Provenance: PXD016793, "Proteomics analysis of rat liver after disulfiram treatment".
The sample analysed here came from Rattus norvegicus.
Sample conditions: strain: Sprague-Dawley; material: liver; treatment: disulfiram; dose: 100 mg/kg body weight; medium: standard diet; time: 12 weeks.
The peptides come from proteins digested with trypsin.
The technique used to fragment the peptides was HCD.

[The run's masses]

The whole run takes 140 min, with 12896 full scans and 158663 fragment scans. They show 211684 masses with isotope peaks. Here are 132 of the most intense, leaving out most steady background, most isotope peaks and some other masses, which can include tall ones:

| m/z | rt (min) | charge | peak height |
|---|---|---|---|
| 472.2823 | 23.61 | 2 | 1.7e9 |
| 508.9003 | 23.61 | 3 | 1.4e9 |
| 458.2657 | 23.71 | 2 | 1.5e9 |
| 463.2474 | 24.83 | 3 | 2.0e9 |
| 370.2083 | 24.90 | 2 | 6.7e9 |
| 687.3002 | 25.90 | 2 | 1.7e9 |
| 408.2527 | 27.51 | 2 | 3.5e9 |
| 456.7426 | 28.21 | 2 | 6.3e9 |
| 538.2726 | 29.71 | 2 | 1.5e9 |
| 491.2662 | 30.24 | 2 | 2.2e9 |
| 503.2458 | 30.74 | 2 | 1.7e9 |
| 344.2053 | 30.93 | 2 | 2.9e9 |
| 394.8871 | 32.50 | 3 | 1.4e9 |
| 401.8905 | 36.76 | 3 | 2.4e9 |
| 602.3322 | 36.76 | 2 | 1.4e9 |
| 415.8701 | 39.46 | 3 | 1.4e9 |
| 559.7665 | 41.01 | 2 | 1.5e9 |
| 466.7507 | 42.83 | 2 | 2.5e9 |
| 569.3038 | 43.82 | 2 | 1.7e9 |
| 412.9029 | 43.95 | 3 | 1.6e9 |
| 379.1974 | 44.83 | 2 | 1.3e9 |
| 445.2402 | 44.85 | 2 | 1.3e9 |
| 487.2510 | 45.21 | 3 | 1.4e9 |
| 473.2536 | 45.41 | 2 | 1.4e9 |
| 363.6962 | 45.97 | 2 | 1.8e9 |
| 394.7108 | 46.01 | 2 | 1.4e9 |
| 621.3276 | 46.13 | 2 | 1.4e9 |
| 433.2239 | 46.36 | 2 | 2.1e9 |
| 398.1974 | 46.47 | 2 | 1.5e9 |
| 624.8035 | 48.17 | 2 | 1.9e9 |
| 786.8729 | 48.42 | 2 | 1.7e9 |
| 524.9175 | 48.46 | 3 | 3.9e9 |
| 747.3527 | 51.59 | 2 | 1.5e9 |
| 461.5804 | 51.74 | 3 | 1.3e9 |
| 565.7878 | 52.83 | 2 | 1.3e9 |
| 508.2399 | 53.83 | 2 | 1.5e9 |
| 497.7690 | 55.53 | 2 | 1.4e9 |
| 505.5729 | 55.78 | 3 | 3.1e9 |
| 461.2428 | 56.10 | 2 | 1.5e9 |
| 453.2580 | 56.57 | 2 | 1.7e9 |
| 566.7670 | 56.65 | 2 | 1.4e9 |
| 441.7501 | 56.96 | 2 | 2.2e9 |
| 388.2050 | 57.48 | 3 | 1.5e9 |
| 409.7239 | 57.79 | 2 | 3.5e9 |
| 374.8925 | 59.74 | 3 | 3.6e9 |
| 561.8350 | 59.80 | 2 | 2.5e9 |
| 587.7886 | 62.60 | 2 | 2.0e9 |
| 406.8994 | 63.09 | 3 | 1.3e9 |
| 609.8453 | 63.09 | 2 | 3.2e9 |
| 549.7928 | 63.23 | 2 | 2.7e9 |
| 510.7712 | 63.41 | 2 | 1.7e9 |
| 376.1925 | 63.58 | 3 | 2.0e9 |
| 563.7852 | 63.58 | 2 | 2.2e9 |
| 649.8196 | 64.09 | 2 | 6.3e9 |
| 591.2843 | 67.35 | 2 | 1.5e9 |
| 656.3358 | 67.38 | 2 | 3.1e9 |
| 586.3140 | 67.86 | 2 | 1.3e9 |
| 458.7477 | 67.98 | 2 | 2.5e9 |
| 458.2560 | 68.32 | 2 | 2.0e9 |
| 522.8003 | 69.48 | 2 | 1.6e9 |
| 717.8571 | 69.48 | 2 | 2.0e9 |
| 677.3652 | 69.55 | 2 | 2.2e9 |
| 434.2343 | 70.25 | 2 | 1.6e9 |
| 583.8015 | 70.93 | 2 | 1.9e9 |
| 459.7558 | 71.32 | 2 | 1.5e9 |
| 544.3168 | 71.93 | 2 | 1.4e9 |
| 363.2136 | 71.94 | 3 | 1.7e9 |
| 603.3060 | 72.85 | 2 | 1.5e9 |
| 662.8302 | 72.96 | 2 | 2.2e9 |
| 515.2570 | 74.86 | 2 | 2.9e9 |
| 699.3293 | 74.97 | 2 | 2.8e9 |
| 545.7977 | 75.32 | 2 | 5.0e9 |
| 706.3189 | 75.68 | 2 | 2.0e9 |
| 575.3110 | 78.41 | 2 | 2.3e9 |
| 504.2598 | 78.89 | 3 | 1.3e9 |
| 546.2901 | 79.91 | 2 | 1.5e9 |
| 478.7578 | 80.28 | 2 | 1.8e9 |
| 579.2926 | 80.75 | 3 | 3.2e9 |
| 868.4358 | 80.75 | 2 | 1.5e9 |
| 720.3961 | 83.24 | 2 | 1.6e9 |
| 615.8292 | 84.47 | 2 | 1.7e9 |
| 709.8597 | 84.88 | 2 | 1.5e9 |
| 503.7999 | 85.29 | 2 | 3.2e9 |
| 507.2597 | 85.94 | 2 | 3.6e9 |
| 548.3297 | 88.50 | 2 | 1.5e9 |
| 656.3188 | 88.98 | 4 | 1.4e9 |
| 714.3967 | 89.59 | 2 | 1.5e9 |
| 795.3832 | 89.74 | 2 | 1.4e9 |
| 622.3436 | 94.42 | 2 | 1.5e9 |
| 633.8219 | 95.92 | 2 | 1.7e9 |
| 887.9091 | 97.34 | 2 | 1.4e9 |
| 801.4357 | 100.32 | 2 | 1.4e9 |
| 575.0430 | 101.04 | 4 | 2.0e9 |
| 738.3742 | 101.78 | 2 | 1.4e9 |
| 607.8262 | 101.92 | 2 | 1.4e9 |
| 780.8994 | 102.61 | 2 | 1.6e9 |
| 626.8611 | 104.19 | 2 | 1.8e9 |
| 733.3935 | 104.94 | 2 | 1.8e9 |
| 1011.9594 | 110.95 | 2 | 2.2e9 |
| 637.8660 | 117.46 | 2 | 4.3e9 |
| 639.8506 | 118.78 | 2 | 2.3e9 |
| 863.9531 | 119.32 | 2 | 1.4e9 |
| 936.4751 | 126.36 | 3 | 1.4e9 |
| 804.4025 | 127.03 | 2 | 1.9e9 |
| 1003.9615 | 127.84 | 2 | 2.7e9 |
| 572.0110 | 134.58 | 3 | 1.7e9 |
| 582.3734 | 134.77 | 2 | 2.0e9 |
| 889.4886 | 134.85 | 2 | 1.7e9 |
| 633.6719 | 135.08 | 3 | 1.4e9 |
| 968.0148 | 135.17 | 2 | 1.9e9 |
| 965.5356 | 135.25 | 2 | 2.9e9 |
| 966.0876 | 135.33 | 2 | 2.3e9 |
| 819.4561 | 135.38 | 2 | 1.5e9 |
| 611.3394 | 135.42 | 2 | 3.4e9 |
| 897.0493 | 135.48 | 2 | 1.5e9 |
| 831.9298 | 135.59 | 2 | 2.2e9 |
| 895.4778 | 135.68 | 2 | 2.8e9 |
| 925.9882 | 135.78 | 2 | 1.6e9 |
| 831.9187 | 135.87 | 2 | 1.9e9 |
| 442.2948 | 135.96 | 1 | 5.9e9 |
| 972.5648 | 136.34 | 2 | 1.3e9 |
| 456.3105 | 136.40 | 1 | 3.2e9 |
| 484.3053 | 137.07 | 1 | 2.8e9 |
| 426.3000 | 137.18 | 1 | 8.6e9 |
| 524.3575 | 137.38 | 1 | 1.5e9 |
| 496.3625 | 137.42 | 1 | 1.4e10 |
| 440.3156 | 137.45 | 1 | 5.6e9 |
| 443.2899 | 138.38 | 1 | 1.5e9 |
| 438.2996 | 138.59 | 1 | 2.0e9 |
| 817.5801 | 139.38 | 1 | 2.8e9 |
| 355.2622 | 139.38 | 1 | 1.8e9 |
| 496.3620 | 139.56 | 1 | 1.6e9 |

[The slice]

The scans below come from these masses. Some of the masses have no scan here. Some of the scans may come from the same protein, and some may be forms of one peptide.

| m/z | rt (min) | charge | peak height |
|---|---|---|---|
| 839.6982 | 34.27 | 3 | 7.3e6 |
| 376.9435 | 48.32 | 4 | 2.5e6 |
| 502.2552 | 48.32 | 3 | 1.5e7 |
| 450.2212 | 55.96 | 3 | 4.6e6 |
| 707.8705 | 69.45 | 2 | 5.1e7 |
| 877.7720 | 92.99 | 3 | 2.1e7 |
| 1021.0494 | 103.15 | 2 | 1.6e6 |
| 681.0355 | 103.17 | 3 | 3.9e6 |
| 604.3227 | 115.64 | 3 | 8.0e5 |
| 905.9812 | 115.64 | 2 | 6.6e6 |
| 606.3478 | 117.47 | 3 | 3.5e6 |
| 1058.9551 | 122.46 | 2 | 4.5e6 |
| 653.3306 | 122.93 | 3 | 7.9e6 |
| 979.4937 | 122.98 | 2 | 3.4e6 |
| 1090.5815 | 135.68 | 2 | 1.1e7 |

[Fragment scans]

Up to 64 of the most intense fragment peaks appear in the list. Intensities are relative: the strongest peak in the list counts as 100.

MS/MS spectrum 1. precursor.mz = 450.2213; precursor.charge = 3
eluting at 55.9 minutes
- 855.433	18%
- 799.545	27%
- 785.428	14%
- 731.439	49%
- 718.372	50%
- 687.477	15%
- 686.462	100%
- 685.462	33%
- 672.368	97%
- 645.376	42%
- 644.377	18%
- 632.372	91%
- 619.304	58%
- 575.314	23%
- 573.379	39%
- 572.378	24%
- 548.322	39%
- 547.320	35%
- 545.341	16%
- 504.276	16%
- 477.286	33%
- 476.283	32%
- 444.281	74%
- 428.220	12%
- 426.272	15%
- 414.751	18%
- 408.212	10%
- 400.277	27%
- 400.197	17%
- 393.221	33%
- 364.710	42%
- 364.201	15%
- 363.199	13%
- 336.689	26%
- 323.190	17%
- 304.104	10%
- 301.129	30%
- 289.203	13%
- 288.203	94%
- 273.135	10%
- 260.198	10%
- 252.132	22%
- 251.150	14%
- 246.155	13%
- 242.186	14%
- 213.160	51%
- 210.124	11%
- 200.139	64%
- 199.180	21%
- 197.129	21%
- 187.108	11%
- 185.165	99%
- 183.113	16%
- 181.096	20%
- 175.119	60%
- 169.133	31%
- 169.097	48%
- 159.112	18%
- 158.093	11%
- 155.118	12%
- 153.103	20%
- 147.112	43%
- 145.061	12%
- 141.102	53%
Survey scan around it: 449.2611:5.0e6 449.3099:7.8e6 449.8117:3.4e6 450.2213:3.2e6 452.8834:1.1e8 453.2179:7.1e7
Best candidate: GSSVYHVSEDLR
Estimated probability: 99%
Identified fragments:
175.12: y1
288.20: y2
619.30: y5
718.37: y6
855.43: y7
428.22: y7²⁺
145.06: b2
158.09: y1-NH3

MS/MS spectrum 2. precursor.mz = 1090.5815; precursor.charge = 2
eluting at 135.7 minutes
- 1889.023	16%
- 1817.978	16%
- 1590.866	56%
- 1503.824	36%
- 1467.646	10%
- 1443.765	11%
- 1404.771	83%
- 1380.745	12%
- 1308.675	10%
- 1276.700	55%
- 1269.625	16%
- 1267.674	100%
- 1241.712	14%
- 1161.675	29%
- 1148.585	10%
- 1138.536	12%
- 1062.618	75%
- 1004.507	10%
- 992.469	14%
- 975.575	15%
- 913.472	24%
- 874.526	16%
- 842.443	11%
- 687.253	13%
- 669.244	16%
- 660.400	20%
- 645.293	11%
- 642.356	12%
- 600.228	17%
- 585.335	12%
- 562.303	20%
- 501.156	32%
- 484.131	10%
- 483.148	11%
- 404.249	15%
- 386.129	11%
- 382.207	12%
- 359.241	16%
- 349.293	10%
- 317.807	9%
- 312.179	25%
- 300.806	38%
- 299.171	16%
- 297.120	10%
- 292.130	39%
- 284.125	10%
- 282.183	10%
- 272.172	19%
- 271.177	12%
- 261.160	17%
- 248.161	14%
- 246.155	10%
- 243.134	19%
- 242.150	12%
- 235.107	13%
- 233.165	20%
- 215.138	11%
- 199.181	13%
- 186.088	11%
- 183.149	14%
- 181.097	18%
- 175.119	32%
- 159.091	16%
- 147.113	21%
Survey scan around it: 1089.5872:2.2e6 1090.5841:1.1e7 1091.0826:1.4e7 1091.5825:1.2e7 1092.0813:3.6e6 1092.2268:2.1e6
Best candidate: YQAGGLSVQDVSTTLTSLLAR
Estimated probability: 99%
Identified fragments:
175.12: y1
246.16: y2
359.24: y3
660.40: y6
874.53: y8
975.58: y9
1062.62: y10
1161.68: y11
1276.70: y12
1404.77: y13
1503.82: y14
1590.87: y15
1817.98: y18
1889.02: y19
292.13: b2
186.09: AGG internal
299.17: AGGL internal

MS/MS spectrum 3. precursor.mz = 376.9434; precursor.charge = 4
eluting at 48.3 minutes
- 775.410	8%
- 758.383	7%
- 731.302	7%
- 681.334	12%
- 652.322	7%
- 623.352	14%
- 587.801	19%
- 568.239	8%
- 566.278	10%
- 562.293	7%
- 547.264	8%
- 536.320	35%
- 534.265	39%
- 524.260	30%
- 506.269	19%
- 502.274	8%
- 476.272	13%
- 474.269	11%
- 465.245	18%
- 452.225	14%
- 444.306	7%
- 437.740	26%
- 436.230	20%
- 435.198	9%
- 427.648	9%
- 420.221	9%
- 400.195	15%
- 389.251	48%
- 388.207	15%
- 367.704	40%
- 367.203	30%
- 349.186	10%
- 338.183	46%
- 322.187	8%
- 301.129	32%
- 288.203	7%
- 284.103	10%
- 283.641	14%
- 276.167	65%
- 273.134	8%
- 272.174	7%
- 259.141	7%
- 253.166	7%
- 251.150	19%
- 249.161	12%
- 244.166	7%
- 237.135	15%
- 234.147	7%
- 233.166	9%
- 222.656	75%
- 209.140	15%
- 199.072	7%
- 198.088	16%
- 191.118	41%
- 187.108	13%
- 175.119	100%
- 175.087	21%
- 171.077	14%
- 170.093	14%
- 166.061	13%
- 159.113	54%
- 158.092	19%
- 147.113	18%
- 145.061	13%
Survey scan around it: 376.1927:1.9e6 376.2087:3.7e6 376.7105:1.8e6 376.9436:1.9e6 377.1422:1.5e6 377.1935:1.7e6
Compared with scan 1, this peptide measures about 156.10 Da heavier. Shared peaks include that scan's b2 and y1. Moved by the same mass, divided by the ion's charge: that scan's y2 to 444.31 (y3 here), y5 to 775.41 (y6 here), y7²⁺ to 506.27 (y8²⁺ here).
Best candidate: GSSVYHVSEDLRR
Estimated probability: 99%
Identified fragments:
175.12: y1
444.31: y3
222.66: y3²⁺
775.41: y6
388.21: y6²⁺
259.14: y6³⁺
437.74: y7²⁺
506.27: y8²⁺
587.80: y9²⁺
145.06: b2
158.09: y1-NH3
758.38: y6-NH3
400.20: b8-H2O²⁺

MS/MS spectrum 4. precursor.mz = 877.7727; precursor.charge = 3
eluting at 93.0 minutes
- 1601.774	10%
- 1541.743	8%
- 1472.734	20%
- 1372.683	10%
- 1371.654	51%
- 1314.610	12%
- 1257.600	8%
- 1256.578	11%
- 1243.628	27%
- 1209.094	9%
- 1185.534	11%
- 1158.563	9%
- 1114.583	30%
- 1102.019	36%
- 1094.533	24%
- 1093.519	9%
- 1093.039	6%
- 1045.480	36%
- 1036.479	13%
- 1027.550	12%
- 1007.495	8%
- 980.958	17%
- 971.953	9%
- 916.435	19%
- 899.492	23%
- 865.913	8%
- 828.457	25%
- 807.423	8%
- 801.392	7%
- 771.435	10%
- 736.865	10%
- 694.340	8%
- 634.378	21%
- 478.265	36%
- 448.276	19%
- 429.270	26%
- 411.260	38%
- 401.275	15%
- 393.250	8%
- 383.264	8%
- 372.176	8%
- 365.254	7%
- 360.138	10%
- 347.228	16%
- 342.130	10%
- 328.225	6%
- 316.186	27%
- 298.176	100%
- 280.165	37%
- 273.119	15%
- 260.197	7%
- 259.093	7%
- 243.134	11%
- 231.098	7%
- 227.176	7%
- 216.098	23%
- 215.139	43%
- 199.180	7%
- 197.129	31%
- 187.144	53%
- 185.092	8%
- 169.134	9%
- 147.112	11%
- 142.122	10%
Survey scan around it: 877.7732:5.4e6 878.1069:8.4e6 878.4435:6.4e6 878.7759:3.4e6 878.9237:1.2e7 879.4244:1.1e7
Best candidate: LTTIIEETEETQESQAGHSVTSLK
Estimated probability: 99%
Identified fragments:
147.11: y1
260.20: y2
347.23: y3
448.28: y4
634.38: y6
771.44: y7
828.46: y8
899.49: y9
1027.55: y10
1114.58: y11
1243.63: y12
1472.73: y14
736.87: y14²⁺
1601.77: y15
801.39: y15²⁺
865.91: y16²⁺
916.44: y17²⁺
980.96: y18²⁺
1045.48: y19²⁺
1102.02: y20²⁺
1158.56: y21²⁺
1209.09: y22²⁺
215.14: b2
316.19: b3
429.27: b4
971.95: y18-H2O²⁺
1036.48: y19-H2O²⁺
197.13: b2-H2O
298.18: b3-H2O
411.26: b4-H2O
1371.65: b12-NH3
187.14: a2
401.28: a4
199.18: II-CO internal
216.10: SQ internal
227.18: II internal
231.10: ET internal
243.13: IE internal
259.09: EE internal
328.23: TII internal
342.13: EET-H2O internal
360.14: EET internal
372.18: IEE internal

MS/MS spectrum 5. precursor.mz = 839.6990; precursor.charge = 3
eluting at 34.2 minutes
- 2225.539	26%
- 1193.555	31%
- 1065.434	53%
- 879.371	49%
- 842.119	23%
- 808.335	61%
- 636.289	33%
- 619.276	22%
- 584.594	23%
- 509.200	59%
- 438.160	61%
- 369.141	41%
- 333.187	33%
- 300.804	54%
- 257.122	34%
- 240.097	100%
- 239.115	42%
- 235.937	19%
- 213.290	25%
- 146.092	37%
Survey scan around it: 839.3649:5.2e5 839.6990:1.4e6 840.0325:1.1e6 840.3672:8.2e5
Best candidate: QQESAAGSSGAYADKGEAGDSTDSAR at M+1
Estimated probability: 90%
Identified fragments:
333.19: y3
636.29: y6
808.34: y8
879.37: y9
1065.43: y11
257.12: b2
239.12: b2-H2O
240.10: b2-NH3
369.14: b3-NH3

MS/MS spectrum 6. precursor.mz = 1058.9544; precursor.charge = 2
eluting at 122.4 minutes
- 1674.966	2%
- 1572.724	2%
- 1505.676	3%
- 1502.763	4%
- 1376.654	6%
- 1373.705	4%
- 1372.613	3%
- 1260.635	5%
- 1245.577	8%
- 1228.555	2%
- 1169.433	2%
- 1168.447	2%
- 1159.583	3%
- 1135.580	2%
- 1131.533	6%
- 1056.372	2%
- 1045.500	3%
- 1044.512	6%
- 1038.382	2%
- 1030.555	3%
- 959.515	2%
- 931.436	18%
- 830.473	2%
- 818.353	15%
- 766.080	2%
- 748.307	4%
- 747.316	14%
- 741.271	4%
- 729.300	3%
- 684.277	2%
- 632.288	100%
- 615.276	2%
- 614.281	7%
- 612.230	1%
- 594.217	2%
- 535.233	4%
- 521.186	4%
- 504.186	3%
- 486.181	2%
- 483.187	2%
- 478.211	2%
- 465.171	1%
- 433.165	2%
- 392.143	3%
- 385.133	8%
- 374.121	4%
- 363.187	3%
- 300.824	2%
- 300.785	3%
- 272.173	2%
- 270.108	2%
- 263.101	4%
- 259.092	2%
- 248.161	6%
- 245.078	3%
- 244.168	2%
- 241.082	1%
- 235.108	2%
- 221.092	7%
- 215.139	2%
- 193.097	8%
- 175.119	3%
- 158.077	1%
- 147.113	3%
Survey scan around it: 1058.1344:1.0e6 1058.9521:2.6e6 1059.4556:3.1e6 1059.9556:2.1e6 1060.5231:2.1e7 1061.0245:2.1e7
Best candidate: GYFDEEMNSILADPGDDTK
Estimated probability: 99%
Identified fragments:
147.11: y1
248.16: y2
363.19: y3
478.21: y4
535.23: y5
632.29: y6
747.32: y7
818.35: y8
931.44: y9
1044.51: y10
1505.68: y14
221.09: b2
483.19: b4
612.23: b5
741.27: b6
614.28: y6-H2O
729.30: y7-H2O
594.22: b5-H2O
193.10: a2
235.11: FD-CO internal
241.08: EE-H2O internal
245.08: DE internal
259.09: EE internal
263.10: FD internal
270.11: DPG internal
374.12: DEE internal
385.13: DPGD internal
392.14: FDE internal
486.18: PGDDT internal
521.19: FDEE internal

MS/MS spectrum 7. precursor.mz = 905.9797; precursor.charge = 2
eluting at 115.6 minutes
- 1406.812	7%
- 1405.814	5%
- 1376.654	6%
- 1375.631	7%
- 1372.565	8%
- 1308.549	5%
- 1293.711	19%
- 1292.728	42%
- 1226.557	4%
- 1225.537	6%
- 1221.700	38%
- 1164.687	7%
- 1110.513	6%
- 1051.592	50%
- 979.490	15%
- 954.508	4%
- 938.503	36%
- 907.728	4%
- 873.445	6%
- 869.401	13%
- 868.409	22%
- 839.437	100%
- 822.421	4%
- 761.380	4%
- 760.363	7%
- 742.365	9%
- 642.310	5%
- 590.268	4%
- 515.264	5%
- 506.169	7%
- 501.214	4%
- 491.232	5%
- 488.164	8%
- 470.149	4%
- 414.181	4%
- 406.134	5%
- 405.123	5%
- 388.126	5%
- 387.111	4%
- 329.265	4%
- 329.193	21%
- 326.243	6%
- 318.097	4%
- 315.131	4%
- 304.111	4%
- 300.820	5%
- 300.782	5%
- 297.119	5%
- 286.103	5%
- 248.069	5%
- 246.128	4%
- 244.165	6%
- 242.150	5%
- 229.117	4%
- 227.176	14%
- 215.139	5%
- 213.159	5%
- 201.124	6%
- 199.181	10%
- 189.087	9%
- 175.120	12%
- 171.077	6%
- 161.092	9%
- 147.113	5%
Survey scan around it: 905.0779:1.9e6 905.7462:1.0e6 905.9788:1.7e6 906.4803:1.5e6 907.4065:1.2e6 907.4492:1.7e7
Best candidate: GTSC[Carbamidomethyl]IAGILVPVQGEPGR
Estimated probability: 99%
Identified fragments:
175.12: y1
329.19: y3
515.26: y5
839.44: y8
938.50: y9
1051.59: y10
1164.69: y11
1221.70: y12
1292.73: y13
1405.81: y14
406.13: b4
590.27: b6
760.36: b8
873.45: b9
822.42: y8-NH3
388.13: b4-H2O
501.21: b5-H2O
742.37: b8-H2O
954.51: b10-H2O
161.09: TS-CO internal
171.08: TS-H2O internal
189.09: TS internal
199.18: IL-CO internal
213.16: LV internal
227.18: IL internal
242.15: IAG internal
248.07: SC[Carbamidomethyl] internal
297.12: QGE-H2O internal
315.13: QGE internal
326.24: ILV internal
1406.81: y14+i

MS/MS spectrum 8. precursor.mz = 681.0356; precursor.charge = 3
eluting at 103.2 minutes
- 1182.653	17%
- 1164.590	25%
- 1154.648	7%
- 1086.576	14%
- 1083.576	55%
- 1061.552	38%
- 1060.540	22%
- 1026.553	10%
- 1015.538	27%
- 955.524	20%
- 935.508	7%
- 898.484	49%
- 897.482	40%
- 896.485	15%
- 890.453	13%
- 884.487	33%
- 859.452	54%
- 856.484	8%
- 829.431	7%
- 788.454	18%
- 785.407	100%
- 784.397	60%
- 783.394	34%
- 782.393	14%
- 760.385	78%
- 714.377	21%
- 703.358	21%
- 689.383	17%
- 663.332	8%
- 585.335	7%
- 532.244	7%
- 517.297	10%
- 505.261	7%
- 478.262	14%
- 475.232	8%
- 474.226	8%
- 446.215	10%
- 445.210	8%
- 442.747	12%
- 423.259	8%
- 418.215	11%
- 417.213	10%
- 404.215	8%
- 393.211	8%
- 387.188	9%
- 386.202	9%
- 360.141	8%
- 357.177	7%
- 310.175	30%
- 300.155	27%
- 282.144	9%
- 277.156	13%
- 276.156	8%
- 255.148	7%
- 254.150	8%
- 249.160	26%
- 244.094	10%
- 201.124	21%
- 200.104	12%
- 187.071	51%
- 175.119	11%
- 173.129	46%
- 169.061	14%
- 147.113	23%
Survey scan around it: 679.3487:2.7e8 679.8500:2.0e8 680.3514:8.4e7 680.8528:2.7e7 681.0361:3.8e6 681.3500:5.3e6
Best candidate: RLSVEEAVAAGVVGGEIQEK
Estimated probability: 99%
Identified fragments:
147.11: y1
276.16: y2
404.22: y3
517.30: y4
703.36: y6
760.39: y7
859.45: y8
1015.54: y10
1086.58: y11
585.34: b5
714.38: b6
785.41: b7
393.21: b7²⁺
884.49: b8
442.75: b8²⁺
955.52: b9
478.26: b9²⁺
1026.55: b10
1083.58: b11
1182.65: b12
386.20: y3-H2O
387.19: y3-NH3
784.40: y16-H2O²⁺
505.26: b10-NH3²⁺
689.38: b15-H2O²⁺
856.48: a8
1154.65: a12
169.06: GE-H2O internal
173.13: LS-CO internal
187.07: GE internal
200.10: AAG internal
201.12: LS internal
244.09: GGE internal
282.14: EAV-H2O internal
300.16: EAV internal
357.18: GGEI internal

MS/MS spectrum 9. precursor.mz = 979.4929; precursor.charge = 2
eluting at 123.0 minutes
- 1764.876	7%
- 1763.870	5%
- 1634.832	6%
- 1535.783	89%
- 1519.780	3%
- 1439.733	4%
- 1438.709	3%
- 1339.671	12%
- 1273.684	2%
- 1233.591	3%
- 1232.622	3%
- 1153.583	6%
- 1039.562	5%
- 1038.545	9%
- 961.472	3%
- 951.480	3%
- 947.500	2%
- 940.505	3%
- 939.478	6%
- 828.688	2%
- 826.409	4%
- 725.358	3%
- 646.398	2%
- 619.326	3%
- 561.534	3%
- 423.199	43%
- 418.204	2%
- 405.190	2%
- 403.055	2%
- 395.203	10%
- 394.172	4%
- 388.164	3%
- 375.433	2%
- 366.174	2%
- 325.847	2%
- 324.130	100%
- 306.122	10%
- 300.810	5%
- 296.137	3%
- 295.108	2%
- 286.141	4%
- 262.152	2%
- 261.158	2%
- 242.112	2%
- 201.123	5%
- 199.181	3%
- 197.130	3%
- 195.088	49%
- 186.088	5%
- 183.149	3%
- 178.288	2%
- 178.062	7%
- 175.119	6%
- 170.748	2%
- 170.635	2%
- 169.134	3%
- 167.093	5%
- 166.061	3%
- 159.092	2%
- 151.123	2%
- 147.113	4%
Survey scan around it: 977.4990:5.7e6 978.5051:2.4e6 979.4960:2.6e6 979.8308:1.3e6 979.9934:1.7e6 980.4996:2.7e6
Best candidate: GHEVPVWDVLTSNYVSR
Estimated probability: 99%
Identified fragments:
175.12: y1
262.15: y2
725.36: y6
826.41: y7
939.48: y8
1038.55: y9
1153.58: y10
1339.67: y11
1438.71: y12
1535.78: y13
1634.83: y14
1763.87: y15
195.09: b2
324.13: b3
423.20: b4
619.33: b6
306.12: b3-H2O
405.19: b4-H2O
167.09: a2
296.14: a3
395.20: a4
169.13: VP-CO internal
197.13: VP internal
366.17: HEV internal
159.09: imm(W)
1764.88: y15+i

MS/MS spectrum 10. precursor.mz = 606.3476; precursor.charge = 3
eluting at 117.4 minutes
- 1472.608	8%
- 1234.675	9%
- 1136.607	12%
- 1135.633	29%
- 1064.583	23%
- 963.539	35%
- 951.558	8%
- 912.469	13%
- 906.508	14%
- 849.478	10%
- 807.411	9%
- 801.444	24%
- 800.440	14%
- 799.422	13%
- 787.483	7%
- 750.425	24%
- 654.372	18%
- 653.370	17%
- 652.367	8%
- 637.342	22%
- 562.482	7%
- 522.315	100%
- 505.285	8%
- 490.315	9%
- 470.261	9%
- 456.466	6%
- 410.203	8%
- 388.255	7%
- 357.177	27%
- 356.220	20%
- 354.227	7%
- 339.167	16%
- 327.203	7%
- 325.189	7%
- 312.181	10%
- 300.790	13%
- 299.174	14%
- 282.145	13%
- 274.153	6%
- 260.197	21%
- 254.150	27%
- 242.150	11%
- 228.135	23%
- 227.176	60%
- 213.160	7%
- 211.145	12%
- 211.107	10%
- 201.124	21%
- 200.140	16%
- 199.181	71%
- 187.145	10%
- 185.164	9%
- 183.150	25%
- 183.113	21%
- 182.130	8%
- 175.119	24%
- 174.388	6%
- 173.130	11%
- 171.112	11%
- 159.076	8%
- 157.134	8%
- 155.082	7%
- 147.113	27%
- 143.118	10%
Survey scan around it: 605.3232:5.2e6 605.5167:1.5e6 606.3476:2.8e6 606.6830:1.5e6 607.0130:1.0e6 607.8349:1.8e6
Best candidate: LLEVQVATGGVIDPLHR
Estimated probability: 99%
Identified fragments:
175.12: y1
312.18: y2
522.32: y4
637.34: y5
750.43: y6
906.51: y8
963.54: y9
1064.58: y10
1135.63: y11
1234.68: y12
227.18: b2
356.22: b3
505.29: y4-NH3
199.18: a2
143.12: VA-CO internal
159.08: TG internal
171.11: VA internal
183.15: PL-CO internal
185.16: VI-CO internal
200.14: VQ-CO internal
211.15: PL internal
213.16: VI internal
228.14: VQ internal
299.17: QVA internal
327.20: VQV internal
339.17: EVQ-H2O internal
357.18: EVQ internal
470.26: LEVQ internal

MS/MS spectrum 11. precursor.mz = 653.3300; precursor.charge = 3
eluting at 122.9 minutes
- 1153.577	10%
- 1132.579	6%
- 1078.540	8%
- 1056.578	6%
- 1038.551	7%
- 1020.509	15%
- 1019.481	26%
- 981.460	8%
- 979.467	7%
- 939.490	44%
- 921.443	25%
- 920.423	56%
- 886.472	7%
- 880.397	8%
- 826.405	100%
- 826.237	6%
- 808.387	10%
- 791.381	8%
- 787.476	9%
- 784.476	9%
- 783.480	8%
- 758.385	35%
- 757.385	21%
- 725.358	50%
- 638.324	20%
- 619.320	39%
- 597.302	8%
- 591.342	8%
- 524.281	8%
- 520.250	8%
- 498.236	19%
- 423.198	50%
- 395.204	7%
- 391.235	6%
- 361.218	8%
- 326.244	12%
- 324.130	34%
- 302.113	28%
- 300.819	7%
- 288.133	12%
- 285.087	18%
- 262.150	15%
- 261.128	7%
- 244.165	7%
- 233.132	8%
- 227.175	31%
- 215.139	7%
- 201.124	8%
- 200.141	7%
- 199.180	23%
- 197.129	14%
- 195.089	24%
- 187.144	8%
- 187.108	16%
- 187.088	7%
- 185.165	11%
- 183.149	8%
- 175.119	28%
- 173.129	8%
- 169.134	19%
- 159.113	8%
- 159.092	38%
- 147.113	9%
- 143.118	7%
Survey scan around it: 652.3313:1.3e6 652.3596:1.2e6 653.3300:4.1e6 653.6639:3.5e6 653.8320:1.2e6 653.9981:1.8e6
The same neutral mass as scan 9, in a different charge state and at about the same time. Shared peaks include scan 9's b6, y1, y2, y6, y7, y8, y9 and y10.
Best candidate: GHEVPVWDVLTSNYVSR
Estimated probability: 99%
Identified fragments:
175.12: y1
262.15: y2
361.22: y3
524.28: y4
638.32: y5
725.36: y6
826.41: y7
939.49: y8
1038.55: y9
1153.58: y10
195.09: b2
324.13: b3
423.20: b4
520.25: b5
619.32: b6
920.42: b8
1019.48: b9
1132.58: b10
808.39: y7-H2O
395.20: a4
159.11: VS-CO internal
169.13: VP-CO internal
187.11: VS internal
187.14: LT-CO internal
197.13: VP internal
215.14: LT internal
302.11: WD internal
498.24: PVWD internal
597.30: PVWDV internal
159.09: imm(W)

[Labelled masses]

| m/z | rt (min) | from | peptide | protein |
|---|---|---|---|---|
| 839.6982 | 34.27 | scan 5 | QQESAAGSSGAYADKGEAGDSTDSAR at M+1 | Eppk1 |
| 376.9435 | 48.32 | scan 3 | GSSVYHVSEDLRR | Eppk1 |
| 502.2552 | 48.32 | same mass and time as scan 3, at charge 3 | GSSVYHVSEDLRR | Eppk1 |
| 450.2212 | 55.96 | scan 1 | GSSVYHVSEDLR | Eppk1 |
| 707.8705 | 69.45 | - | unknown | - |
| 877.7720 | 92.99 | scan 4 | LTTIIEETEETQESQAGHSVTSLK | Eppk1 |
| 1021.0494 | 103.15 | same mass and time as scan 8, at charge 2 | RLSVEEAVAAGVVGGEIQEK | Eppk1 |
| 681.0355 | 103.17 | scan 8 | RLSVEEAVAAGVVGGEIQEK | Eppk1 |
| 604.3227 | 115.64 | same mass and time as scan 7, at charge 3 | GTSC[Carbamidomethyl]IAGILVPVQGEPGR | Eppk1 |
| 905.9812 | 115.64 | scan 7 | GTSC[Carbamidomethyl]IAGILVPVQGEPGR | Eppk1 |
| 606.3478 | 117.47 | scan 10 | LLEVQVATGGVIDPLHR | Eppk1 |
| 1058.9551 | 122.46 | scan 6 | GYFDEEMNSILADPGDDTK | Eppk1 |
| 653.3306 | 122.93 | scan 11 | GHEVPVWDVLTSNYVSR | Eppk1 |
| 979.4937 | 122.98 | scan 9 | GHEVPVWDVLTSNYVSR | Eppk1 |
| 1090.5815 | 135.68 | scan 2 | YQAGGLSVQDVSTTLTSLLAR | Eppk1 |

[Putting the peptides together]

- Scans 1, 2, 3, 4, 5, 6, 7, 8, 9, 10 and 11: 10 peptides of Epiplakin 1 (Eppk1, A0A8I6AHY5). These scans cover residues 2014-2030, 2230-2247, 2288-2307, 2374-2392, 2429-2441, 2483-2503, 2531-2547 and 2571-2620 of its 4488 residues.